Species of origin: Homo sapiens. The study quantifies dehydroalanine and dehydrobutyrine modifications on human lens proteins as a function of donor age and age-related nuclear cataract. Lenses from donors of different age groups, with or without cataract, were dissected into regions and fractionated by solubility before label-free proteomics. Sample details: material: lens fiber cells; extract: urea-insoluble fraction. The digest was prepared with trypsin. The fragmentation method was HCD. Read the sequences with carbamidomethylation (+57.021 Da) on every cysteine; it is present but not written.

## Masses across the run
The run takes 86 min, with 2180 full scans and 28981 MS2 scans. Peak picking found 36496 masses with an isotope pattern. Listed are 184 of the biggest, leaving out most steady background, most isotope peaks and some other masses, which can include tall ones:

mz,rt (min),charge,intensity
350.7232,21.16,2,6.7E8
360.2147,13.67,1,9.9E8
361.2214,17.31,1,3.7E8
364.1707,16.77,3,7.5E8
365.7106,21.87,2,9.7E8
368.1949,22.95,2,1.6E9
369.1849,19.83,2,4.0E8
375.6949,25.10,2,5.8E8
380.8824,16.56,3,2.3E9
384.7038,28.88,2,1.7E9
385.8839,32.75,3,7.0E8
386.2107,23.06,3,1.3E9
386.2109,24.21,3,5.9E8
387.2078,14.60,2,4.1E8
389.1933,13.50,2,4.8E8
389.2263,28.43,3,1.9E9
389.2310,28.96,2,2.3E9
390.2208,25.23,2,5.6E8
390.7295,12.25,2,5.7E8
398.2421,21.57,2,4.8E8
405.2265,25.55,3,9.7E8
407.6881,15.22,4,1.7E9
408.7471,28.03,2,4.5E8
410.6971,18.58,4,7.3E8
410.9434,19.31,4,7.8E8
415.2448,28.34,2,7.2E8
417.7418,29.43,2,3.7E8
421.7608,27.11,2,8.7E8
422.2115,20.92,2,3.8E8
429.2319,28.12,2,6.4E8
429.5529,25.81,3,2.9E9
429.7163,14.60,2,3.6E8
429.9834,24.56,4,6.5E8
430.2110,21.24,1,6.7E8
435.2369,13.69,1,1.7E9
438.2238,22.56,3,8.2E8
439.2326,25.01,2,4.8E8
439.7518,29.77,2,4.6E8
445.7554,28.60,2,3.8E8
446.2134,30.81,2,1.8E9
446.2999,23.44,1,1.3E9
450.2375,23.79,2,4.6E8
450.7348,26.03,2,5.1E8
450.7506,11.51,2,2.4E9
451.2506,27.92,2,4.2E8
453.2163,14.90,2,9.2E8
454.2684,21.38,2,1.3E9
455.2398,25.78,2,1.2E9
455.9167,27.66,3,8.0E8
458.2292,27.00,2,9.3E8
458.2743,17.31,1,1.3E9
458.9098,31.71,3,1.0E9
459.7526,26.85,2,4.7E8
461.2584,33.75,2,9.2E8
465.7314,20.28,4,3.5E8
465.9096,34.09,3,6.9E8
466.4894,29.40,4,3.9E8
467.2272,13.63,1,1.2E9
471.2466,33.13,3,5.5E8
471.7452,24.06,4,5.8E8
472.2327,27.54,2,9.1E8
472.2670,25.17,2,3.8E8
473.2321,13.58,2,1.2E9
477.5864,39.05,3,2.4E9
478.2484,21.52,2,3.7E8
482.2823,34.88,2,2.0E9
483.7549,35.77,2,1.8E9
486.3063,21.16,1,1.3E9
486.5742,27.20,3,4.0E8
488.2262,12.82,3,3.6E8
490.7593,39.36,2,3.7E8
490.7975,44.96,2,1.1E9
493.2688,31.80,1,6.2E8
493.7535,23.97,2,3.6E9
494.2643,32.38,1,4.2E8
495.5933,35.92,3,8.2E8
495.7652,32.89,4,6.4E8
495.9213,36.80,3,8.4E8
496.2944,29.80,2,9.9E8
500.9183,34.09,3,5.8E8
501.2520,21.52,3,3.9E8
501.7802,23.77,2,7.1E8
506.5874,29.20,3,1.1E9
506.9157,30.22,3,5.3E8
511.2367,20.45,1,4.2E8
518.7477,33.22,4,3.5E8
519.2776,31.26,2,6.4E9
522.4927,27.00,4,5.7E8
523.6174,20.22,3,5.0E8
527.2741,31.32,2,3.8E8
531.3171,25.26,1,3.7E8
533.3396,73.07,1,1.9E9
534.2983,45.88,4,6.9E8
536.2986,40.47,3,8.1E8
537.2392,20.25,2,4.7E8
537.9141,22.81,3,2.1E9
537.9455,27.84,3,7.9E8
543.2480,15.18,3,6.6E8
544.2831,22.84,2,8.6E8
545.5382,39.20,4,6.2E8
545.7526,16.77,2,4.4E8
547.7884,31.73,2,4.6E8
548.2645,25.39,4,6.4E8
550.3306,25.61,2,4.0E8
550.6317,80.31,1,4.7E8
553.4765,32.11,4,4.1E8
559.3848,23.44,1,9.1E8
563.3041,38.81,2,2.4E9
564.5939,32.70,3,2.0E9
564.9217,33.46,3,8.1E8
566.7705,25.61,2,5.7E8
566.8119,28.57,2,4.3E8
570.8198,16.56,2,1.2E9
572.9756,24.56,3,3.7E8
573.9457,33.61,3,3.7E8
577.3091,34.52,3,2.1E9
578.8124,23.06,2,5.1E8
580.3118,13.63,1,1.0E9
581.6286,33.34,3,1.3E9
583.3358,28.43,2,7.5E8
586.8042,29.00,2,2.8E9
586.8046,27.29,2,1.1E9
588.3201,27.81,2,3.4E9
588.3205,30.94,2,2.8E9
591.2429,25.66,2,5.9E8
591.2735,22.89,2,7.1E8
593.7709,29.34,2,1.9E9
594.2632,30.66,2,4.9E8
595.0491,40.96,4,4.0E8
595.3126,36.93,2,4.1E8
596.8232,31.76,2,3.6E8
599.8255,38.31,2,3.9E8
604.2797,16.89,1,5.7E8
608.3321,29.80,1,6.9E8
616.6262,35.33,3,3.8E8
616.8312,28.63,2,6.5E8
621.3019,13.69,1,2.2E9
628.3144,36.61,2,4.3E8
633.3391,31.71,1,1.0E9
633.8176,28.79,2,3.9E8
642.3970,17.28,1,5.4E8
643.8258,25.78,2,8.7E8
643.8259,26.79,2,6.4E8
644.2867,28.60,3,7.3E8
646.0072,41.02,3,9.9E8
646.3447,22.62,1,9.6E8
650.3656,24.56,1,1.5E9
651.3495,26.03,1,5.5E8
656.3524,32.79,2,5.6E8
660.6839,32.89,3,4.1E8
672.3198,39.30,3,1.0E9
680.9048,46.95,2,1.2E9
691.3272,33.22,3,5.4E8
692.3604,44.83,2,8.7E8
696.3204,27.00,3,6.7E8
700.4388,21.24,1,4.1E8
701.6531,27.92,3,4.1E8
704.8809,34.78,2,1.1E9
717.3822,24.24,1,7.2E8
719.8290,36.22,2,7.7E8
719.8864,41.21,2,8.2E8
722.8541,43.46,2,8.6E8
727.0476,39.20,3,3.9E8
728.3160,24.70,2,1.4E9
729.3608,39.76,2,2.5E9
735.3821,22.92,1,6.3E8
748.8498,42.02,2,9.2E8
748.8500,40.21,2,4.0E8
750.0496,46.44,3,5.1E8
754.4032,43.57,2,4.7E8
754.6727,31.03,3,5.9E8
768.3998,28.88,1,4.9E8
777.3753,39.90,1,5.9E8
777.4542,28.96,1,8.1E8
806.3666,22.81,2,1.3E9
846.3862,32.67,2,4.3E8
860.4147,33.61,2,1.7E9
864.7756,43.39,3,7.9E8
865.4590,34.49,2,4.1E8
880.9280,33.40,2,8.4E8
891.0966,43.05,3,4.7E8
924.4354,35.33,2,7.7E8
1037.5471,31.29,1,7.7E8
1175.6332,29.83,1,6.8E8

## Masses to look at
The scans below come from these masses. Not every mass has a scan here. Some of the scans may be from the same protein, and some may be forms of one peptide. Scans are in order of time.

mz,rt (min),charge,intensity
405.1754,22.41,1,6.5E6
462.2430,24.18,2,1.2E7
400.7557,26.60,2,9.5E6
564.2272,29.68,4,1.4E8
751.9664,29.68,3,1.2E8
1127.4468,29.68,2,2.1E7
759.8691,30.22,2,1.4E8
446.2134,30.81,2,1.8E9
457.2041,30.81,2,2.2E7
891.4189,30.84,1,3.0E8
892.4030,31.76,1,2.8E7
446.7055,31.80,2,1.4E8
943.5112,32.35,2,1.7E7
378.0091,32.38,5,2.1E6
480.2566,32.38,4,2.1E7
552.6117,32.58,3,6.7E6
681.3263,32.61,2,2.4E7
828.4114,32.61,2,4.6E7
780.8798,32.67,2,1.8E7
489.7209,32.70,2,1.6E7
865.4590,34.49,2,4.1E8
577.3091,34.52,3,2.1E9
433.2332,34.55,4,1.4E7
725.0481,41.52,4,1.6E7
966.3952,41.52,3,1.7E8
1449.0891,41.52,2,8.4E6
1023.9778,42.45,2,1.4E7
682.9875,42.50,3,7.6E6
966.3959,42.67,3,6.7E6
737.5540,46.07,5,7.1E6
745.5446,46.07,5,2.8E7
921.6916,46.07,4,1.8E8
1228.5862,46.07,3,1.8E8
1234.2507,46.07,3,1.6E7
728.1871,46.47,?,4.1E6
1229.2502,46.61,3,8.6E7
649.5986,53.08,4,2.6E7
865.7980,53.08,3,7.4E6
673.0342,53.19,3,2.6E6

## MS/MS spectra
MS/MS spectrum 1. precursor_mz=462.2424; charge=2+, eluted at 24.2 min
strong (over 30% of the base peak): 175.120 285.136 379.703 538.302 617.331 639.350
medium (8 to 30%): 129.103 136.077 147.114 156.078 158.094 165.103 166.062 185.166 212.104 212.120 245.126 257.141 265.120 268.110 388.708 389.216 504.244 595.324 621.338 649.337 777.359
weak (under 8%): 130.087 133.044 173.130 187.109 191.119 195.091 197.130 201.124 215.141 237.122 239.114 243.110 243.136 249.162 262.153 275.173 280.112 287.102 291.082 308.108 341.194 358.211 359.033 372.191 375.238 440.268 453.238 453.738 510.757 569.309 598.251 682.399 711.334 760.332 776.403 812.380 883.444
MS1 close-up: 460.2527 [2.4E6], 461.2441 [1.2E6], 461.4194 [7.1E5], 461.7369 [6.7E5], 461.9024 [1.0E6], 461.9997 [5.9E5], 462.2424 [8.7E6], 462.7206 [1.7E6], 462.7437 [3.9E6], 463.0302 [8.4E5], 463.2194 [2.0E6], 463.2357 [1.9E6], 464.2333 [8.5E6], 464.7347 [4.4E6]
Shortlist: {"FHTYLSR": "almost certain"}
From: Gamma-crystallin S (CRYGS, P22914)
Annotated peaks: immonium Y 136.077, y1-NH3 158.094, int LS-CO 173.130, y1 175.120, int LS 201.124, int HT 239.114, y2-NH3 245.126, a2 257.141, y2 262.153, int TY 265.120, b2 285.136, y3-NH3 358.211, y3 375.238, y6-H2O^2 379.703, y6^2 388.708, p-H2O^2 453.238, y4 538.302, y5-H2O 621.338, y5 639.350, y6 776.403

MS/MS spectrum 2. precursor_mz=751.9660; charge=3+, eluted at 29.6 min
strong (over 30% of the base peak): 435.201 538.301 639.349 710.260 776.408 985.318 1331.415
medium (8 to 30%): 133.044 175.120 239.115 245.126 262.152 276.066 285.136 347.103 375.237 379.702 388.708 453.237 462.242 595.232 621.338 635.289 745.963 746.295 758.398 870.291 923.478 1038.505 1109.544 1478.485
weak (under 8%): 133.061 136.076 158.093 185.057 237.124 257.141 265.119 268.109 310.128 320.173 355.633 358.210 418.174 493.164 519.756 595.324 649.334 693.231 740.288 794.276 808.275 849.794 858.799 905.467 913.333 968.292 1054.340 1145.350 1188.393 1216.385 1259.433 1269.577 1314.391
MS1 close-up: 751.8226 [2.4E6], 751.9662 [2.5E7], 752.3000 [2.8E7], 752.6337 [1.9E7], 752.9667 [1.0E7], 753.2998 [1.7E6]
Relative to scan 1, the neutral mass is about 1330.41 Da heavier. The peaks in common include that scan's y1, y2, y3, y4, y5, y6 and y6^2.
Shortlist: {"RYDCDCDCADFHTYLSR": "almost certain"}
From: Gamma-crystallin S (CRYGS, P22914)
Annotated peaks: immonium C(cam) 133.044, immonium Y 136.076, y1-NH3 158.093, y1 175.120, int TY-CO 237.124, int HT 239.115, y2-NH3 245.126, int FH-CO 257.141, y2 262.152, int TY 265.119, int DC 276.066, int FH 285.136, b2 320.173, int DCA 347.103, b5^2 355.633, y3-NH3 358.210, y3 375.237, y6-H2O^2 379.702, y6^2 388.708, b3-NH3 418.174, b3 435.201, y7-H2O^2 453.237, y7^2 462.242, b7^2 493.164, y8^2 519.756, y4 538.301, b4 595.232, y5-H2O 621.338, y10^2 635.289, y5 639.349, b5-NH3 693.231, b5 710.260, p-H2O^3 745.963, p-NH3^3 746.295, y6-H2O 758.398, y6 776.408, b12^2 808.275, b13-H2O^2 849.794, b13^2 858.799, b6 870.291, y7-H2O 905.467, y7 923.478, b7-NH3 968.292, b7 985.318, y8 1038.505, y9 1109.544, b8 1145.350, a9 1188.393, b9 1216.385, y10 1269.577, b10-NH3 1314.391, b10 1331.415, b11 1478.485

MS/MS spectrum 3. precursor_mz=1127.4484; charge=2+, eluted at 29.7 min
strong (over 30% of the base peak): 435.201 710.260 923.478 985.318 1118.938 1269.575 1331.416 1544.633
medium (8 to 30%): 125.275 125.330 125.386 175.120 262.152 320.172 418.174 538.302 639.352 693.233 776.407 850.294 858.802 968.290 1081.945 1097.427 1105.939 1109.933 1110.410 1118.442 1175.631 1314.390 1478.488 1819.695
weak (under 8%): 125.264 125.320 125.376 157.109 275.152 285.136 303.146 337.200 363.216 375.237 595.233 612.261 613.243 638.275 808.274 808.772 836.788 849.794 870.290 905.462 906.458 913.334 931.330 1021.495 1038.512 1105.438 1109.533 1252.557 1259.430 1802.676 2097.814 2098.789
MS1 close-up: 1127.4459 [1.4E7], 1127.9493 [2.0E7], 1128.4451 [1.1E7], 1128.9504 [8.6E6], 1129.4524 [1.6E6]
Same neutral mass as scan 2, at another charge and at about the same time. The peaks in common include that scan's y3, y4, y5, y6, y7, y8, y9 and y10.
Shortlist: {"RYDCDCDCADFHTYLSR": "almost certain"}
From: Gamma-crystallin S (CRYGS, P22914)
Annotated peaks: y1-H2O 157.109, y1 175.120, y2 262.152, int FH 285.136, b2-NH3 303.146, b2 320.172, y3 375.237, b3-NH3 418.174, b3 435.201, y4 538.302, b4 595.233, y5 639.352, b5-NH3 693.233, b5 710.260, y6 776.407, b12^2 808.274, b12^2 isotope 808.772, b13-H2O^2 849.794, b13-NH3^2 850.294, b13^2 858.802, b6 870.290, y7-H2O 905.462, y7-NH3 906.458, y7 923.478, b14-H2O^2 931.330, b7-NH3 968.290, b7 985.318, y8 1038.512, y9 1109.533, p-H2O^2 1118.442, p-NH3^2 1118.938, y10-NH3 1252.557, y10 1269.575, b10-NH3 1314.390, b10 1331.416, b11 1478.488, y12 1544.633, y14-NH3 1802.676, y14 1819.695

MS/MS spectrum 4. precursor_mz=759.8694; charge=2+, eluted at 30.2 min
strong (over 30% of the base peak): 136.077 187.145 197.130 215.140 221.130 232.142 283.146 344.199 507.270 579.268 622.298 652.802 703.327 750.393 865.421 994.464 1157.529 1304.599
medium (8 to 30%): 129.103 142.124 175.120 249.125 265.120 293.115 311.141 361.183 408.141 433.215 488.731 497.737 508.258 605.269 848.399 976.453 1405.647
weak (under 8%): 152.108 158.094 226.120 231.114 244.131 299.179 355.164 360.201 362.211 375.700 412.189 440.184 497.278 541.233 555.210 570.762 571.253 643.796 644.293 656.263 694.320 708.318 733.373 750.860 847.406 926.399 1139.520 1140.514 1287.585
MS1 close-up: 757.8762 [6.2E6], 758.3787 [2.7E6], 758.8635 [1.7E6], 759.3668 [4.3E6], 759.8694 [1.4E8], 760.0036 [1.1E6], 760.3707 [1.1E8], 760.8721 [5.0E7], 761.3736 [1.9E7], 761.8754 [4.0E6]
Shortlist: {"ITFYEDKNFQ[+0.9840]GR": "more likely than not", "ITFYEDKN[+0.9840]FQGR": "less likely"}
From: Gamma-crystallin S (CRYGS, P22914)
Annotated peaks, assuming the first: immonium Y 136.077, y1-NH3 158.094, y1 175.120, a2 187.145, b2-H2O 197.130, b2 215.140, int TF-CO 221.130, int TF-H2O 231.114, y2 232.142, int DK 244.131, int TF 249.125, int YE-CO 265.120, int FY-CO 283.146, int YE 293.115, int FY 311.141, b3-H2O 344.199, y3 361.183, b3 362.211, y6^2 375.700, int YED 408.141, int TFY 412.189, y7^2 433.215, int FYE 440.184, y8-H2O^2 488.731, y8^2 497.737, y4 508.258, int TFYE 541.233, int FYED 555.210, y9^2 579.268, y5-NH3 605.269, y5 622.298, y10-H2O^2 643.796, y10-H2O^2 isotope 644.293, y10^2 652.802, y11-H2O^2 694.320, y11^2 703.327, y6-NH3 733.373, y6 750.393, p-H2O^2 750.860, y7-H2O 847.406, y7-NH3 848.399, y7 865.421, y8-H2O 976.453, y8 994.464, y9-H2O 1139.520, y9 1157.529, y10 1304.599, y11 1405.647

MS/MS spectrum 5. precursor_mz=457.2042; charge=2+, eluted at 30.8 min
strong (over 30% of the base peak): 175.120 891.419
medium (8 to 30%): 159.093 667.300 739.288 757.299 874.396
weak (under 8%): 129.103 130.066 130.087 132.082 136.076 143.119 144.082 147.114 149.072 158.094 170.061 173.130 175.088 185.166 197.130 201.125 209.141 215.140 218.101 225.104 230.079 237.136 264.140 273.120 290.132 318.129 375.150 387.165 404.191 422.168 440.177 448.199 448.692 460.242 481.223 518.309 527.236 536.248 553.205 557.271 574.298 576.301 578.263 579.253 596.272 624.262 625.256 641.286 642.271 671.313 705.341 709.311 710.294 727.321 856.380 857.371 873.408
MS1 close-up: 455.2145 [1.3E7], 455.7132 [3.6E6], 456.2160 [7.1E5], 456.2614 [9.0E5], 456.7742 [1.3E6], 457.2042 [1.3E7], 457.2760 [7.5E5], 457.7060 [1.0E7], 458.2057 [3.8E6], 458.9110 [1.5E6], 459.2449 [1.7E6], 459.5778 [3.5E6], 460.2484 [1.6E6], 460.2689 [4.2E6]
Shortlist: no reliable match

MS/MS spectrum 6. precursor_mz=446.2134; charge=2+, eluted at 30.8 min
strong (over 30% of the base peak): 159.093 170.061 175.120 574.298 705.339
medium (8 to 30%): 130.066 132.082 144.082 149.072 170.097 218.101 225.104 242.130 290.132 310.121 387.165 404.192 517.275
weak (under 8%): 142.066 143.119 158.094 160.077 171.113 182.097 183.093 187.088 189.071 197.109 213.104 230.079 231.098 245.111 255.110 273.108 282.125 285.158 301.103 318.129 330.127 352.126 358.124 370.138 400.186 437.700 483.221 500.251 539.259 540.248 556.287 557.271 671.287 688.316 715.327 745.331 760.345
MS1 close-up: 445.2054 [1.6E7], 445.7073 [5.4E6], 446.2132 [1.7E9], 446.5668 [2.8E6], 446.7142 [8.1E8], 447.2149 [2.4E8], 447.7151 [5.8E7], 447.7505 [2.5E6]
Shortlist: {"WMGLNDR": "almost certain"}
From: Gamma-crystallin S (CRYGS, P22914)
Annotated peaks: int GL-CO 143.119, y1-NH3 158.094, immonium W 159.093, int GL 171.113, y1 175.120, int MG 189.071, int ND 230.079, int GLN 285.158, a2 290.132, b2 318.129, y3-NH3 387.165, int GLND 400.186, y3 404.192, p-NH3^2 437.700, y4-NH3 500.251, y4 517.275, y5-H2O 556.287, y5-NH3 557.271, y5 574.298, y6-NH3 688.316, y6 705.339

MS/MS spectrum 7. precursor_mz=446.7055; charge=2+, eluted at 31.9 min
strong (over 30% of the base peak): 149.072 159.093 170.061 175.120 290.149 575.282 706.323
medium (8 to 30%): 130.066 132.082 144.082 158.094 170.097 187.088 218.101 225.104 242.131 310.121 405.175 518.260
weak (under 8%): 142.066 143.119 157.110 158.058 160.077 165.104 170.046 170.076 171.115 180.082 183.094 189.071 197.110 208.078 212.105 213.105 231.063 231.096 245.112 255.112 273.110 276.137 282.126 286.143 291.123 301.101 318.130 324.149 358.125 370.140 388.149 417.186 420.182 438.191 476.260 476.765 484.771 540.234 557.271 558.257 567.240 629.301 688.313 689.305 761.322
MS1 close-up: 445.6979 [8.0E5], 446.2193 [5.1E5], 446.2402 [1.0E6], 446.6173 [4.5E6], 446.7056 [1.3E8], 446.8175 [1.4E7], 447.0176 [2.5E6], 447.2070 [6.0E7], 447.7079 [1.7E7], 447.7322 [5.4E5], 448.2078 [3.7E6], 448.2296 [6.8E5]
Compared with scan 6, the neutral mass is about 0.98 Da heavier. Recurring here: scan 6's b2 and y1. Moved by the same mass: scan 6's y3 to 405.175, y4 to 518.260, y5 to 575.282, y6 to 706.323.
Shortlist: {"WMGLN[+0.9840]DR": "almost certain"}
From: Gamma-crystallin S (CRYGS, P22914)
Annotated peaks: int GL-CO 143.119, y1-H2O 157.110, y1-NH3 158.094, immonium W 159.093, int GL 171.115, y1 175.120, int MG 189.071, int N[+0.9840]D 231.063, int GLN[+0.9840] 286.143, y2 290.149, b2 318.130, y3-NH3 388.149, y3 405.175, int MGLN[+0.9840] 417.186, p-NH3^2 438.191, y4 518.260, y5-H2O 557.271, y5-NH3 558.257, y5 575.282, y6-H2O 688.313, y6 706.323

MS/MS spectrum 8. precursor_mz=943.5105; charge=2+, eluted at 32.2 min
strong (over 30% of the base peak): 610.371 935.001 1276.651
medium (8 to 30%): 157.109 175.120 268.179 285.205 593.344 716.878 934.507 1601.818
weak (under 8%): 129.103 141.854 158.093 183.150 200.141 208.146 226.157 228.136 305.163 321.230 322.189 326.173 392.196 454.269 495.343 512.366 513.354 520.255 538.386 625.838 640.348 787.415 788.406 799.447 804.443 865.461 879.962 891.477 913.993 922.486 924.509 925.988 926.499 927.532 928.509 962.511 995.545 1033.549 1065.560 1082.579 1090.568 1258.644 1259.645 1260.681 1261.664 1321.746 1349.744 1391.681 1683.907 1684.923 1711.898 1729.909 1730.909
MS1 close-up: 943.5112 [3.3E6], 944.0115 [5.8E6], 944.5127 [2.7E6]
Shortlist: {"RKPIDWGAASPAVQSFR": "almost certain"}
From: Gamma-crystallin S (CRYGS, P22914)
Annotated peaks: y1-H2O 157.109, y1-NH3 158.093, y1 175.120, int VQ-CO 200.141, int KP 226.157, int VQ 228.136, b2-NH3 268.179, b2 285.205, y2-NH3 305.163, y2 322.189, int PID 326.173, y3-NH3 392.196, int KPID 454.269, b4 495.343, y4-NH3 520.255, b5-NH3 593.344, b5 610.371, b12^2 625.838, y7-NH3 787.415, y7 804.443, y16^2 865.461, y8 891.477, b8 924.509, p-H2O^2 934.507, p-NH3^2 935.001, y9 962.511, b9 995.545, y10 1033.549, b10-NH3 1065.560, b10 1082.579, y11 1090.568, y12-H2O 1258.644, y12-H2O isotope 1259.645, y12 1276.651, a13 1321.746, b13 1349.744, y13 1391.681, y15 1601.818, a16 1683.907, a16 isotope 1684.923, b16 1711.898, y16 1729.909, y16 isotope 1730.909

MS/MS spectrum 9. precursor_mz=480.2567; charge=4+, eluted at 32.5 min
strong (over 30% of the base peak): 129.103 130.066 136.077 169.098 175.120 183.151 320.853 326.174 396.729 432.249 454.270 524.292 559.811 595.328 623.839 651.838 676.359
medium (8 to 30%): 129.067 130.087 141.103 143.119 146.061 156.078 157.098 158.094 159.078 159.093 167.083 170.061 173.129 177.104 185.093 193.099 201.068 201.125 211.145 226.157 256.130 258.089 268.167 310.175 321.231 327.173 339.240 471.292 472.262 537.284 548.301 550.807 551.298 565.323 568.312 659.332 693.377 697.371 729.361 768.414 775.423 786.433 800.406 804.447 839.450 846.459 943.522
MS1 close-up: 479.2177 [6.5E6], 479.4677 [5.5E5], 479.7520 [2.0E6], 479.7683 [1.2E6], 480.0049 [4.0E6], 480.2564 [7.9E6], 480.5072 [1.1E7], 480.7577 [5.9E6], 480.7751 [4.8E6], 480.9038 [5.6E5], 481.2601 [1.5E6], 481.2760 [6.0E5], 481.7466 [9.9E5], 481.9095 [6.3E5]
Shortlist: {"KPIDW[+31.9898]GAASPAVQSFRR": "highly likely"}
From: Gamma-crystallin S (CRYGS, P22914)
Annotated peaks: int GA 129.067, int PA-CO 141.103, int SP-CO 157.098, y1-NH3 158.094, int AS 159.078, immonium W 159.093, int SP-H2O 167.083, int PA 169.098, y1 175.120, int PI-CO 183.151, int SP 185.093, int PI 211.145, b2 226.157, int ASP 256.130, int PAV 268.167, y8^3 320.853, b3-H2O 321.231, int PID 326.174, b3 339.240, y6^2 396.729, y7^2 432.249, b4 454.270, y8-NH3^2 472.262, y9^2 524.292, y4-NH3 548.301, y10-H2O^2 550.807, y10-NH3^2 551.298, y10^2 559.811, y4 565.323, y11^2 595.328, y12^2 623.839, y5-NH3 676.359, y5 693.377, b6 729.361, y6-NH3 775.423, b7 800.406, y7-NH3 846.459, y8-NH3 943.522

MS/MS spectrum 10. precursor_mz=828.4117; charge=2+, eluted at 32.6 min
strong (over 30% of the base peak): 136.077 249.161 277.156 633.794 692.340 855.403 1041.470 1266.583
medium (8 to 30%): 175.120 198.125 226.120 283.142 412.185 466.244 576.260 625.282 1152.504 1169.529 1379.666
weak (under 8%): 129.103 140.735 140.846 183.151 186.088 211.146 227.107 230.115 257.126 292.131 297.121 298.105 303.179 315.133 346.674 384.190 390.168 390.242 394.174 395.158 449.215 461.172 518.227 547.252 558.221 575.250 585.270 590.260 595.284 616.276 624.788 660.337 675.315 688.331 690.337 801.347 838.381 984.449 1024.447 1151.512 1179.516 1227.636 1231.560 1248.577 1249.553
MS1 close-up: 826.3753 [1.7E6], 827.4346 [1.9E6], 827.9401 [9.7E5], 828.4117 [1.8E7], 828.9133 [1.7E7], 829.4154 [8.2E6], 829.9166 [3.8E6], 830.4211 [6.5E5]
Shortlist: {"YILPQGEYPEYQR": "almost certain"}
From: Gamma-crystallin S (CRYGS, P22914)
Annotated peaks: immonium Y 136.077, y1 175.120, int LP-CO 183.151, int QG 186.088, int PQ-CO 198.125, int LP 211.146, int PQ 226.120, a2 249.161, b2 277.156, int PQG 283.142, int YQ 292.131, int QGE-H2O 297.121, y2 303.179, int QGE 315.133, int EYP 390.168, b3 390.242, int PQGE 412.185, y3-NH3 449.215, y3 466.244, int PEYQ 518.227, int PQGEY 575.250, y9-H2O^2 576.260, y9^2 585.270, y4 595.284, y10-H2O^2 624.788, y10-NH3^2 625.282, y10^2 633.794, y5-NH3 675.315, y11^2 690.337, y5 692.340, y6-NH3 838.381, y6 855.403, y7 984.449, y8-NH3 1024.447, y8 1041.470, y9-H2O 1151.512, y9-NH3 1152.504, y9 1169.529, y10-H2O 1248.577, y10-NH3 1249.553, y10 1266.583, y11 1379.666

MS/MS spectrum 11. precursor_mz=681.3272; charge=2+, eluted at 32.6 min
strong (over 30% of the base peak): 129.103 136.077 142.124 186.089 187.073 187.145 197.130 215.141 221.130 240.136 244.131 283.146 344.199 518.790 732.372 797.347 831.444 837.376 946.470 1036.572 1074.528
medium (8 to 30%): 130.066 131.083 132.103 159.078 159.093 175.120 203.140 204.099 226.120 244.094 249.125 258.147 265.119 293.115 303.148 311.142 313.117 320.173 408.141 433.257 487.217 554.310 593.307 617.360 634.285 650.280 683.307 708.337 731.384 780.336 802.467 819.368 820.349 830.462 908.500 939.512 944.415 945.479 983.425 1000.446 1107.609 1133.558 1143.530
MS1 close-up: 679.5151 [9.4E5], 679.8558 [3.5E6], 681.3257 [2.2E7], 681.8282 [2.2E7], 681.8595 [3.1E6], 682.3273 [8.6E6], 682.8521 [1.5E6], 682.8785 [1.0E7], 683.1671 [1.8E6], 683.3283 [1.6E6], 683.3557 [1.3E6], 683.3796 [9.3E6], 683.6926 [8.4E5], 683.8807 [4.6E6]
Shortlist: {"ITFYEDKNFQG": "almost certain"}
From: Gamma-crystallin S (CRYGS, P22914)
Annotated peaks: immonium Y 136.077, y2-H2O 186.089, y2-NH3 187.073, a2 187.145, b2-H2O 197.130, y2 204.099, b2 215.141, b3-H2O 344.199, int YED 408.141, int EDKN 487.217, y5 593.307, y6 708.337, y7-H2O 819.368, y7-NH3 820.349, y7 837.376, y8-NH3 983.425, y8 1000.446

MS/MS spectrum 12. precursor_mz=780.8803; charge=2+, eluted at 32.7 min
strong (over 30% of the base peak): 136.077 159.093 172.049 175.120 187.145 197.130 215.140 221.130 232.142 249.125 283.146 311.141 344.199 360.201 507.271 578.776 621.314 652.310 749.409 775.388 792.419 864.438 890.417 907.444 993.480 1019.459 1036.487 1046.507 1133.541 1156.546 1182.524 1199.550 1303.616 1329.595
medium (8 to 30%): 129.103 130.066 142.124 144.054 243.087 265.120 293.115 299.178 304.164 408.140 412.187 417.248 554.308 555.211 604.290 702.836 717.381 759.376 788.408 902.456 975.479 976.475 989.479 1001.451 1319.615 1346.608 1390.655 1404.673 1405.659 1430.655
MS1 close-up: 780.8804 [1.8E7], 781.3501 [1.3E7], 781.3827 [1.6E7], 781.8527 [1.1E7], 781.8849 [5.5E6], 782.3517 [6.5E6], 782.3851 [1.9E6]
Shortlist: no reliable match

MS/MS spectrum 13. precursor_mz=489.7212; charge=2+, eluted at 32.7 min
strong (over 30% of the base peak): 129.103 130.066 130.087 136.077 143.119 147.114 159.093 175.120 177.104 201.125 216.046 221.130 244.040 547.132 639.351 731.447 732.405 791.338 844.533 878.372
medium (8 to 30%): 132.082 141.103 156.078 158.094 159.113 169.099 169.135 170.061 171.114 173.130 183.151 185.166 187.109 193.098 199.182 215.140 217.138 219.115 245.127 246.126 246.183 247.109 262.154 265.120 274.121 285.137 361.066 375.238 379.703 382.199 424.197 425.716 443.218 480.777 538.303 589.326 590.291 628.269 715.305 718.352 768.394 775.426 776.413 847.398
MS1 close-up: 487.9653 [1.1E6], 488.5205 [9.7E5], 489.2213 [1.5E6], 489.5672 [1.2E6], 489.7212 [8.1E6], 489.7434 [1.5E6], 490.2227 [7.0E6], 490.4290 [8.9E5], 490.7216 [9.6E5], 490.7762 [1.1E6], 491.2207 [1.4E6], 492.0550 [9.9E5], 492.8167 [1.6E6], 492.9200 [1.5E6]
Shortlist: {"MEQFHMR": "highly likely"}
From: Gamma-crystallin S (CRYGS, P22914)
Annotated peaks: y1-NH3 158.094, y1 175.120, y6^2 424.197, y3 443.218, y4 590.291, y5 718.352, y6 847.398

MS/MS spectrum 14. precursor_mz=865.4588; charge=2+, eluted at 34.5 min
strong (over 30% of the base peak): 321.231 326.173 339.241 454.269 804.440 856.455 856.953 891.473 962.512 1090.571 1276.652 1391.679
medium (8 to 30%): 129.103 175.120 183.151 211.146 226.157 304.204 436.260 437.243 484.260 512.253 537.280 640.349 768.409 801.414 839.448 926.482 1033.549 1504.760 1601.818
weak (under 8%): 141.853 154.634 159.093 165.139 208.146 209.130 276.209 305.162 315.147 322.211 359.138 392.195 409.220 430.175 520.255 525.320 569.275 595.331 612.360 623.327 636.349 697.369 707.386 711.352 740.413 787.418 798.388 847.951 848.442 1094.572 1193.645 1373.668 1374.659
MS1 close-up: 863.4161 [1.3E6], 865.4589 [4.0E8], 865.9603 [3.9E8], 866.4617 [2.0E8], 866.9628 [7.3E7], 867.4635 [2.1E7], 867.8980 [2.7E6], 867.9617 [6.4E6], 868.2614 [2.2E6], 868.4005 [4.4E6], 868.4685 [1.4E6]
Against scan 8, this peptide measures about 156.10 Da lighter. Recurring here: that scan's y7, y8, y9, y10, y11, y12, y13 and y15. Shifted by that mass: that scan's b4 to 339.241 (b3 here), b5 to 454.269 (b4 here), b8 to 768.409 (b7 here), b9 to 839.448 (b8 here), b10 to 926.482 (b9 here).
Shortlist: {"KPIDWGAASPAVQSFR": "almost certain"}
From: Gamma-crystallin S (CRYGS, P22914)
Annotated peaks: immonium W 159.093, y1 175.120, int PI-CO 183.151, b2-H2O 208.146, b2-NH3 209.130, int PI 211.146, b2 226.157, y2-NH3 305.162, int WGA 315.147, b3-H2O 321.231, b3-NH3 322.211, int PID 326.173, b3 339.241, int DWG 359.138, y3-NH3 392.195, y3 409.220, int DWGA 430.175, b4-H2O 436.260, b4-NH3 437.243, b4 454.269, int PIDW 512.253, y4-NH3 520.255, y4 537.280, int PIDWG 569.275, b5-NH3 623.327, y5 636.349, b5 640.349, b6 697.369, y6 707.386, a7 740.413, b7 768.409, y7-NH3 787.418, y15^2 801.414, y7 804.440, b8 839.448, p-H2O^2 856.455, p-NH3^2 856.953, y8 891.473, b9 926.482, y9 962.512, y10 1033.549, y11 1090.571, b11 1094.572, b12 1193.645, y12 1276.652, y13-H2O 1373.668, y13-NH3 1374.659, y13 1391.679, y14 1504.760, y15 1601.818

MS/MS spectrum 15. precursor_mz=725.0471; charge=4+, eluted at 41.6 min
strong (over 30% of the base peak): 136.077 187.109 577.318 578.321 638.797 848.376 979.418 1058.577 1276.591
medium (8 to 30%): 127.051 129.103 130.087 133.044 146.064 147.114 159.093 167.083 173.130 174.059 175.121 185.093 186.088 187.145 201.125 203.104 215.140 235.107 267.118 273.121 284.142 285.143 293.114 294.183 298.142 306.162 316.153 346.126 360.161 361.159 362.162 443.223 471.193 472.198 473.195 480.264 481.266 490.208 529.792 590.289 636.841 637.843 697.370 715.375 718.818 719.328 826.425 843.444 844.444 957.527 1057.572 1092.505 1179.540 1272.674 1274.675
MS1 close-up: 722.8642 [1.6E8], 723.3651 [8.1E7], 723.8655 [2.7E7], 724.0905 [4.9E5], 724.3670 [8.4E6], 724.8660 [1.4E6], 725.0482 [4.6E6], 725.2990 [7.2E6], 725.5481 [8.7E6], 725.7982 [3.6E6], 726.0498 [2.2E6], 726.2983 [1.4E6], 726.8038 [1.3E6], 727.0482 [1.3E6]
Compared with scan 13, the neutral mass is about 1918.73 Da heavier. The peaks in common include that scan's y1, y3 and y4.
Shortlist: {"GDFSGQMYETTEDCPSIMEQ[+0.9840]FHMR": "highly likely"}
From: Gamma-crystallin S (CRYGS, P22914)
Annotated peaks: immonium C(cam) 133.044, immonium Y 136.077, y1 175.121, int SGQ 273.121, y2 306.162, int TED 346.126, y3 443.223, y7^2 490.208, y4 590.289, y10^2 638.797, y11^2 718.818, y5 719.328, y6 848.376, y7 979.418, y8 1092.505, y9 1179.540, y10 1276.591

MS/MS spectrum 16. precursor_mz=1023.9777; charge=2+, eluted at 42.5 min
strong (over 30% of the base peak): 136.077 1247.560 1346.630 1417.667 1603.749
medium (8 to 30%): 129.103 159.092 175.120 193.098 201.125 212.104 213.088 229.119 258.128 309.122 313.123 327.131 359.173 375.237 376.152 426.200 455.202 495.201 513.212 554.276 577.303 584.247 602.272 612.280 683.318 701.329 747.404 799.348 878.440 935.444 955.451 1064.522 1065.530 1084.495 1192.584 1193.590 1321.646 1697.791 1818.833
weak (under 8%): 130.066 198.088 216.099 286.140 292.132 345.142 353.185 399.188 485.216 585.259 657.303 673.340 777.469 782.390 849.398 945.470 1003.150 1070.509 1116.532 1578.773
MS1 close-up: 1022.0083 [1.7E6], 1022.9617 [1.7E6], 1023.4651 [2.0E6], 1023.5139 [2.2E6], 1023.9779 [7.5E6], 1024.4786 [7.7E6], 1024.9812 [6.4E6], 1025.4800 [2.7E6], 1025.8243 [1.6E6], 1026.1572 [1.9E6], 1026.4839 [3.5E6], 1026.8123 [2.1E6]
Shortlist: {"VEGGTWAVYERPNFAGYM": "almost certain"}
From: Gamma-crystallin S (CRYGS, P22914)
Annotated peaks: immonium Y 136.077, immonium W 159.092, int GGT-H2O 198.088, a2 201.125, int PN 212.104, int GGT 216.099, b2 229.119, b3 286.140, int AGY 292.132, y2 313.123, int EGGT 345.142, int TWA 359.173, b5-H2O 426.200, b6-H2O 612.280, b12^2 673.340, b7-H2O 683.318, b7 701.329, b8-H2O 782.390, y7 799.348, y8 955.451, y9 1084.495, y10 1247.560, y11 1346.630, y12 1417.667, y13 1603.749, y16 1818.833

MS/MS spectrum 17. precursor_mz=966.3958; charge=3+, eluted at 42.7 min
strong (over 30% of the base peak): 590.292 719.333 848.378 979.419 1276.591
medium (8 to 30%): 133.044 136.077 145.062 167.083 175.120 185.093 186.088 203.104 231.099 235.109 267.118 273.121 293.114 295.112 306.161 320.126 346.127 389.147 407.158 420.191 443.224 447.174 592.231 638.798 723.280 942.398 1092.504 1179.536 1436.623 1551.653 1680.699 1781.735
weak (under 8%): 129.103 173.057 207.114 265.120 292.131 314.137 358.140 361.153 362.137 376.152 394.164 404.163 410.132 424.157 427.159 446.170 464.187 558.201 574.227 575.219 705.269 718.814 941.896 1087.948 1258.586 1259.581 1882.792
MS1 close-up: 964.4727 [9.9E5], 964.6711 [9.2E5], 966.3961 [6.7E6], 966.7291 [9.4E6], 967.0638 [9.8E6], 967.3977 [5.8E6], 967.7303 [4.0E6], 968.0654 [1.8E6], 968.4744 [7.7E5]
The same neutral mass as scan 15, in a different charge state. Shared peaks include that scan's y5, y6, y7, y8, y9, y10, y10^2 and y11^2.
Shortlist: {"GDFSGQMYETTEDCPSIMEQ[+0.9840]FHMR": "almost certain"}
From: Gamma-crystallin S (CRYGS, P22914)
Annotated peaks: immonium C(cam) 133.044, immonium Y 136.077, a2 145.062, int PS-H2O 167.083, b2 173.057, y1 175.120, int PS 185.093, int GQ 186.088, int TT 203.104, int FS-CO 207.114, int ET 231.099, int FS 235.109, int YE-CO 265.120, int MY-CO 267.118, int SGQ 273.121, a3 292.131, int YE 293.114, int MY 295.112, y2 306.161, b3 320.126, int TED 346.127, int YET-H2O 376.152, b4-H2O 389.147, int YET 394.164, int SGQM 404.163, b4 407.158, int FSGQ 420.191, int MYE 424.157, y3 443.224, b5-H2O 446.170, int TTED 447.174, b6-H2O 574.227, b6-NH3 575.219, y4 590.292, y10^2 638.798, b7-H2O 705.269, y11^2 718.814, y5 719.333, b7 723.280, y6 848.378, y15^2 941.896, y15^2 isotope 942.398, y7 979.419, y17^2 1087.948, y8 1092.504, y9 1179.536, y10-H2O 1258.586, y10-H2O isotope 1259.581, y10 1276.591, y11 1436.623, y12 1551.653, y13 1680.699, y14 1781.735, y15 1882.792

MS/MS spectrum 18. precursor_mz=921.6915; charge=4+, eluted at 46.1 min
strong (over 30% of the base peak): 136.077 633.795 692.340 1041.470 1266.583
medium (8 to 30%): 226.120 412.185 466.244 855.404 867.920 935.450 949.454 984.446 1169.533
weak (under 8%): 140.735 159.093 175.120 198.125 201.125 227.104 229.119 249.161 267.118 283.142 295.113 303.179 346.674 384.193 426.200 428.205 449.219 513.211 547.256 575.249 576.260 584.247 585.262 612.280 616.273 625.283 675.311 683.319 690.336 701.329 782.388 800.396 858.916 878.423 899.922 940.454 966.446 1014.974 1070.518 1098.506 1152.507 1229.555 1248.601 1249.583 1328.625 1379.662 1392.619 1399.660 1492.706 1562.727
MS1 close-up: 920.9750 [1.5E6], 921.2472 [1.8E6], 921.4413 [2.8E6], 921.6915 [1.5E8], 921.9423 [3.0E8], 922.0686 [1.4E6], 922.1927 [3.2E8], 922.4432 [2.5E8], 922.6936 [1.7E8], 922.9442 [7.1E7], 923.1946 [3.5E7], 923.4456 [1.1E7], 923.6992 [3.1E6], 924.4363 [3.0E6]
Compared with scan 10, the neutral mass is about 2027.93 Da heavier. The peaks in common include that scan's y7, y8, y9, y9^2, y10, y10^2, y11 and y11^2.
Shortlist: {"VEGGTWAVYERPNFAGYMYILPQGEYPEYQR": "almost certain"}
From: Gamma-crystallin S (CRYGS, P22914)
Annotated peaks: immonium Y 136.077, immonium W 159.093, y1 175.120, int PQ-CO 198.125, a2 201.125, int PQ 226.120, int PE 227.104, b2 229.119, int YM-CO 267.118, int PQG 283.142, int YM 295.113, y2 303.179, y5^2 346.674, int PQGE 412.185, b5-H2O 426.200, y6^2 428.205, y3-NH3 449.219, y3 466.244, int PQGEY 575.249, y9-H2O^2 576.260, y9^2 585.262, b6-H2O 612.280, y10-NH3^2 625.283, y10^2 633.795, y5-NH3 675.311, b7-H2O 683.319, y11^2 690.336, y5 692.340, b7 701.329, b8-H2O 782.388, b8 800.396, y6 855.404, b16-H2O^2 858.916, b16^2 867.920, b17-H2O^2 940.454, b17^2 949.454, y7 984.446, b18^2 1014.974, y8 1041.470, y9-NH3 1152.507, y9 1169.533, b11 1248.601, y10 1266.583, b12-NH3 1328.625, y11 1379.662

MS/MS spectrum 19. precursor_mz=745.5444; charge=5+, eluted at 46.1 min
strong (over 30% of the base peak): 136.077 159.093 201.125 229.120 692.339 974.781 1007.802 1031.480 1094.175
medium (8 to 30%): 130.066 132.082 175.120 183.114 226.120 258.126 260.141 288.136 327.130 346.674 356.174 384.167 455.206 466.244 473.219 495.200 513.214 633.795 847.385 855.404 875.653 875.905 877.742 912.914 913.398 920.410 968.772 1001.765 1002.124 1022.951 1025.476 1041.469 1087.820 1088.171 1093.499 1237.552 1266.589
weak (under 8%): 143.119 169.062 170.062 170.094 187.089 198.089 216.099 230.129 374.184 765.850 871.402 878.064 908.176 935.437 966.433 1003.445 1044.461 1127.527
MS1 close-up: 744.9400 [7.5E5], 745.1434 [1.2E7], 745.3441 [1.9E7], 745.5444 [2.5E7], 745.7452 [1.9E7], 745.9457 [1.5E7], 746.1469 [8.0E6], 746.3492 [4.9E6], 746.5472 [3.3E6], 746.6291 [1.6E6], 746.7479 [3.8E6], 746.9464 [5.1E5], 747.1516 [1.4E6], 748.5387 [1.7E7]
Shortlist: unidentified

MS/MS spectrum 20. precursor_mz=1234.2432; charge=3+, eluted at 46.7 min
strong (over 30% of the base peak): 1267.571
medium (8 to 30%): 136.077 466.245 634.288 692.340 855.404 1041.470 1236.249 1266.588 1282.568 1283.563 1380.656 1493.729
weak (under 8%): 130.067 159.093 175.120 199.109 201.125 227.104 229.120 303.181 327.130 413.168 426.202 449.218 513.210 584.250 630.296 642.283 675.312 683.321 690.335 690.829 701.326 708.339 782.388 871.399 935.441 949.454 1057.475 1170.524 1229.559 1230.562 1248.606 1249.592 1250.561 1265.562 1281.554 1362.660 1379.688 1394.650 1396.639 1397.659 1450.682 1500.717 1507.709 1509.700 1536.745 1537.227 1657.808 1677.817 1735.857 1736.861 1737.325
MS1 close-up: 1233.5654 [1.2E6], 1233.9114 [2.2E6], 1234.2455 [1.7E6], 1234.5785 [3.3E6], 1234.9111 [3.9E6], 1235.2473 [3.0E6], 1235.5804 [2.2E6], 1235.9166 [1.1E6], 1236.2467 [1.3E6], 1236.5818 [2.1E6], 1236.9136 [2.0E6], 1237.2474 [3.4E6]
Relative to scan 18, the neutral mass is about 16.97 Da heavier. Recurring here: that scan's b11, b17^2, y1, y2, y3, y5, y6 and y8.
Shortlist: {"VEGGTWAVYERPNFAGYM[+15.9949]YILPQ[+0.9840]GEYPEYQR": "almost certain"}
From: Gamma-crystallin S (CRYGS, P22914)
Annotated peaks: immonium Y 136.077, immonium W 159.093, y1 175.120, int PQ[+0.9840]-CO 199.109, a2 201.125, int PQ[+0.9840] 227.104, b2 229.120, y2 303.181, int PQ[+0.9840]GE 413.168, b5-H2O 426.202, y3-NH3 449.218, y3 466.245, b6 630.296, y10^2 634.288, y5-NH3 675.312, b7-H2O 683.321, y11^2 690.829, y5 692.340, b7 701.326, b8-H2O 782.388, y6 855.404, b17^2 949.454, y8 1041.470, y9 1170.524, b11 1248.606, y10 1267.571, y11-H2O 1362.660, y11 1380.656, y12 1493.729, y24^2 1500.717, b15 1677.817

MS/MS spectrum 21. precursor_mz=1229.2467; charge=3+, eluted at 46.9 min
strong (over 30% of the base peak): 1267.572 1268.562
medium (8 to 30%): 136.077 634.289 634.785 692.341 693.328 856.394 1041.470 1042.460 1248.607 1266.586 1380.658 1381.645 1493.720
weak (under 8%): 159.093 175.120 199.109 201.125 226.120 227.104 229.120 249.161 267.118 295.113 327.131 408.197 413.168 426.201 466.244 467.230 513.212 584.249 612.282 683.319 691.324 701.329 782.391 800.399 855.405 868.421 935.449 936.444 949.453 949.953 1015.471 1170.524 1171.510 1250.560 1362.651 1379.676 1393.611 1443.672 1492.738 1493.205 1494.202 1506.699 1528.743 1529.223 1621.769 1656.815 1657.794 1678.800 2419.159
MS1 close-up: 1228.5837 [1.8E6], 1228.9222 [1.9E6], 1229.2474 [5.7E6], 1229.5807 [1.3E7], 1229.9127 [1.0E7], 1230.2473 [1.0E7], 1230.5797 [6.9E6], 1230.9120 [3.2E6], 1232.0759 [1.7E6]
Relative to scan 18, the neutral mass is about 1.98 Da heavier. The peaks in common include that scan's b2, b7, b8, b11 and y1.
Shortlist: {"VEGGTWAVYERPN[+0.9840]FAGYMYILPQGEYPEYQ[+0.9840]R": "highly likely"}
From: Gamma-crystallin S (CRYGS, P22914)
Annotated peaks: immonium Y 136.077, immonium W 159.093, y1 175.120, int PE-CO 199.109, a2 201.125, int PQ 226.120, int PE 227.104, b2 229.120, int YM-CO 267.118, int YM 295.113, int MYI 408.197, b5-H2O 426.201, y3 467.230, y8-NH3^2 513.212, b6-H2O 612.282, y10^2 634.289, y10^2 isotope 634.785, b7-H2O 683.319, y5 693.328, b7 701.329, b8-H2O 782.391, b8 800.399, y6 856.394, b16^2 868.421, b17^2 949.953, b18^2 1015.471, y8 1042.460, y9 1170.524, b11 1248.607, y10-NH3 1250.560, y10 1267.572, y11-H2O 1362.651, y11 1380.658, y23^2 1443.672, y24^2 1493.205, y25^2 1528.743, y26^2 1621.769, y13 1656.815, b15 1678.800, b21 2419.159

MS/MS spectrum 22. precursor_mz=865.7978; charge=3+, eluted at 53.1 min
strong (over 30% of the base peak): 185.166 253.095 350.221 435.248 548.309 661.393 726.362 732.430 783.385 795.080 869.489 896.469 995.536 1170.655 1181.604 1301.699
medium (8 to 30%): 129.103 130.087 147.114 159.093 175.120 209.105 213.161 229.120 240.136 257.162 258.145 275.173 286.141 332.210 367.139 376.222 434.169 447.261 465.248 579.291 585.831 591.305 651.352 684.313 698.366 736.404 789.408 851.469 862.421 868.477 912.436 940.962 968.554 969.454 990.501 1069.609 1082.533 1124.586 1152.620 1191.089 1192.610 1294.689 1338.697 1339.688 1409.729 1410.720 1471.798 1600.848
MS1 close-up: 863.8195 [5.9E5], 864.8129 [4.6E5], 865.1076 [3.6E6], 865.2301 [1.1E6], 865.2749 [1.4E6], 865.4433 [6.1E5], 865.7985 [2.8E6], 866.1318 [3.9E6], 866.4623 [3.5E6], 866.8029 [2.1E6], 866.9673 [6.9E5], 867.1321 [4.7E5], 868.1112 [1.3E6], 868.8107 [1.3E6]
Shortlist: {"VIHDNFGIVEGLMTTVHAITATQK": "almost certain"}
From: Glyceraldehyde-3-phosphate dehydrogenase (GAPDH, P04406)
Annotated peaks: y1-H2O 129.103, y1-NH3 130.087, y1 147.114, a2 185.166, int HA 209.105, b2 213.161, int VE 229.120, int HD 253.095, y2-H2O 257.162, y2-NH3 258.145, y2 275.173, int VEG 286.141, b3-H2O 332.210, b3 350.221, int HDN 367.139, y3 376.222, int DNFG 434.169, y8^2 435.248, y4 447.261, b4 465.248, y5 548.309, b5 579.291, y11^2 585.831, b11^2 591.305, y12^2 651.352, y6 661.393, a6 698.366, b6 726.362, y7 732.430, y14^2 736.404, b7 783.385, y22^3 795.080, a8 868.477, y8 869.489, b8 896.469, y9 968.554, b9 995.536, y10 1069.609, b10 1124.586, y11 1170.655, b11 1181.604, b12 1294.689, y12 1301.699, y14 1471.798, y15 1600.848

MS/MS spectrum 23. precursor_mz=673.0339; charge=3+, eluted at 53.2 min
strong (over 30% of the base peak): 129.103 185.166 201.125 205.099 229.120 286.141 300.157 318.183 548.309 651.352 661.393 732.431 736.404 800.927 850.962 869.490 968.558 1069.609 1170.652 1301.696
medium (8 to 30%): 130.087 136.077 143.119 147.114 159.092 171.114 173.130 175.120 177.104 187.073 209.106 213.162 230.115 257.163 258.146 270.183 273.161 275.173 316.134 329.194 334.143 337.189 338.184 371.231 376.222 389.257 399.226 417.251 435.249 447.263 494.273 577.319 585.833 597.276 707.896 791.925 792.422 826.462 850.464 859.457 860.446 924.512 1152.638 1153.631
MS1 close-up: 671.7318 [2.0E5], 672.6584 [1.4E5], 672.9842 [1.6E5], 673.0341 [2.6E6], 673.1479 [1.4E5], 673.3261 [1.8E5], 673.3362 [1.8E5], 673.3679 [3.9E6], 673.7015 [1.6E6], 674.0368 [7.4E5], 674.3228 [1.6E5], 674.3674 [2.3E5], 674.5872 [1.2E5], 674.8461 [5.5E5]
Relative to scan 22, this peptide measures about 578.29 Da lighter. The peaks in common include scan 22's y8^2, y9, y10, y11, y11^2, y12, y12^2 and y14^2. Moved by the same mass: scan 22's b7 to 205.099 (b2 here), b8 to 318.183 (b3 here), b9 to 417.251 (b4 here).
Shortlist: {"FGIVEGLMTTVHAITATQK": "almost certain"}
From: Glyceraldehyde-3-phosphate dehydrogenase (GAPDH, P04406)
Annotated peaks: y1-H2O 129.103, y1-NH3 130.087, int GI-CO 143.119, y1 147.114, int GI 171.114, int TV-CO 173.130, a2 177.104, int IV-CO 185.166, int EG 187.073, int TV 201.125, b2 205.099, int HA 209.106, int IV 213.162, int VE 229.120, int TQ 230.115, y2-H2O 257.163, y2-NH3 258.146, int GIV 270.183, y2 275.173, int VEG 286.141, int EGL 300.157, int MTT-H2O 316.134, b3 318.183, int MTT 334.143, int TVH 338.184, y3 376.222, a4 389.257, int GIVE 399.226, b4 417.251, y8^2 435.249, y4 447.263, y5 548.309, y11-NH3^2 577.319, y11^2 585.833, y12^2 651.352, y6 661.393, y13^2 707.896, y7 732.431, y14^2 736.404, y15-H2O^2 791.925, y15-NH3^2 792.422, y15^2 800.927, y16^2 850.464, y16^2 isotope 850.962, y8 869.490, y9 968.558, y10 1069.609, y11-H2O 1152.638, y11-NH3 1153.631, y11 1170.652, y12 1301.696

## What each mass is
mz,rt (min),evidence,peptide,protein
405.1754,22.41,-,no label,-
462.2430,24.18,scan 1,FHTYLSR,CRYGS
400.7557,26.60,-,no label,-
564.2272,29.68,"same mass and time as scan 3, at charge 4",RYDCDCDCADFHTYLSR,CRYGS
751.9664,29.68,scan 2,RYDCDCDCADFHTYLSR,CRYGS
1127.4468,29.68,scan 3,RYDCDCDCADFHTYLSR,CRYGS
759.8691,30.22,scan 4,ITFYEDKNFQ[+0.9840]GR (site uncertain),CRYGS
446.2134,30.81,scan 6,WMGLNDR,CRYGS
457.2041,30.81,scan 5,no label,-
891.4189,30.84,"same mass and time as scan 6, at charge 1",WMGLNDR,CRYGS
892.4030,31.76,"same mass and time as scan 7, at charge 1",WMGLN[+0.9840]DR,CRYGS
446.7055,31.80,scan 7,WMGLN[+0.9840]DR,CRYGS
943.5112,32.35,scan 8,RKPIDWGAASPAVQSFR,CRYGS
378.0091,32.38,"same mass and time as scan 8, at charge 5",RKPIDWGAASPAVQSFR,CRYGS
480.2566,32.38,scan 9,KPIDW[+31.9898]GAASPAVQSFRR,CRYGS
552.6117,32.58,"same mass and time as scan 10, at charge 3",YILPQGEYPEYQR,CRYGS
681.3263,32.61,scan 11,ITFYEDKNFQG,CRYGS
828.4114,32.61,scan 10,YILPQGEYPEYQR,CRYGS
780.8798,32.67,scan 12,no label,-
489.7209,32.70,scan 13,MEQFHMR,CRYGS
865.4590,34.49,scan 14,KPIDWGAASPAVQSFR,CRYGS
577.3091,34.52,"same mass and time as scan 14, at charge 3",KPIDWGAASPAVQSFR,CRYGS
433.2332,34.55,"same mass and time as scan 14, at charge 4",KPIDWGAASPAVQSFR,CRYGS
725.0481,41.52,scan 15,GDFSGQMYETTEDCPSIMEQ[+0.9840]FHMR,CRYGS
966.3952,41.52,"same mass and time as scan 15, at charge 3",GDFSGQMYETTEDCPSIMEQ[+0.9840]FHMR,CRYGS
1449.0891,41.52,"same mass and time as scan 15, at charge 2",GDFSGQMYETTEDCPSIMEQ[+0.9840]FHMR,CRYGS
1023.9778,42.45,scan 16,VEGGTWAVYERPNFAGYM,CRYGS
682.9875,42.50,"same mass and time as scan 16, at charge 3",VEGGTWAVYERPNFAGYM,CRYGS
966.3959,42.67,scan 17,GDFSGQMYETTEDCPSIMEQ[+0.9840]FHMR,CRYGS
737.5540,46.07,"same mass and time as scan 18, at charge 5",VEGGTWAVYERPNFAGYMYILPQGEYPEYQR,CRYGS
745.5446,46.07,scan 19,no label,-
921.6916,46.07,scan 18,VEGGTWAVYERPNFAGYMYILPQGEYPEYQR,CRYGS
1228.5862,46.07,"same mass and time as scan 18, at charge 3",VEGGTWAVYERPNFAGYMYILPQGEYPEYQR,CRYGS
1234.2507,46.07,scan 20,VEGGTWAVYERPNFAGYM[+15.9949]YILPQ[+0.9840]GEYPEYQR,CRYGS
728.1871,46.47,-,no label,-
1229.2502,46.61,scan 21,VEGGTWAVYERPN[+0.9840]FAGYMYILPQGEYPEYQ[+0.9840]R,CRYGS
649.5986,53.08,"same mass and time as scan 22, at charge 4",VIHDNFGIVEGLMTTVHAITATQK,GAPDH
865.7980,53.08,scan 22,VIHDNFGIVEGLMTTVHAITATQK,GAPDH
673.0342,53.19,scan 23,FGIVEGLMTTVHAITATQK,GAPDH

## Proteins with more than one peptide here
- Scans 1, 2, 3, 4, 6, 7, 8, 9, 10, 11, 13, 14, 15, 16, 17, 18, 20 and 21: 13 peptides of Gamma-crystallin S (CRYGS, P22914). These scans cover residues 8-36, 42-79, 102-125 and 158-175 of its 178 residues.
- Scans 22 and 23: 2 peptides of Glyceraldehyde-3-phosphate dehydrogenase (GAPDH, P04406). These scans cover residues 163-186 of its 335 residues.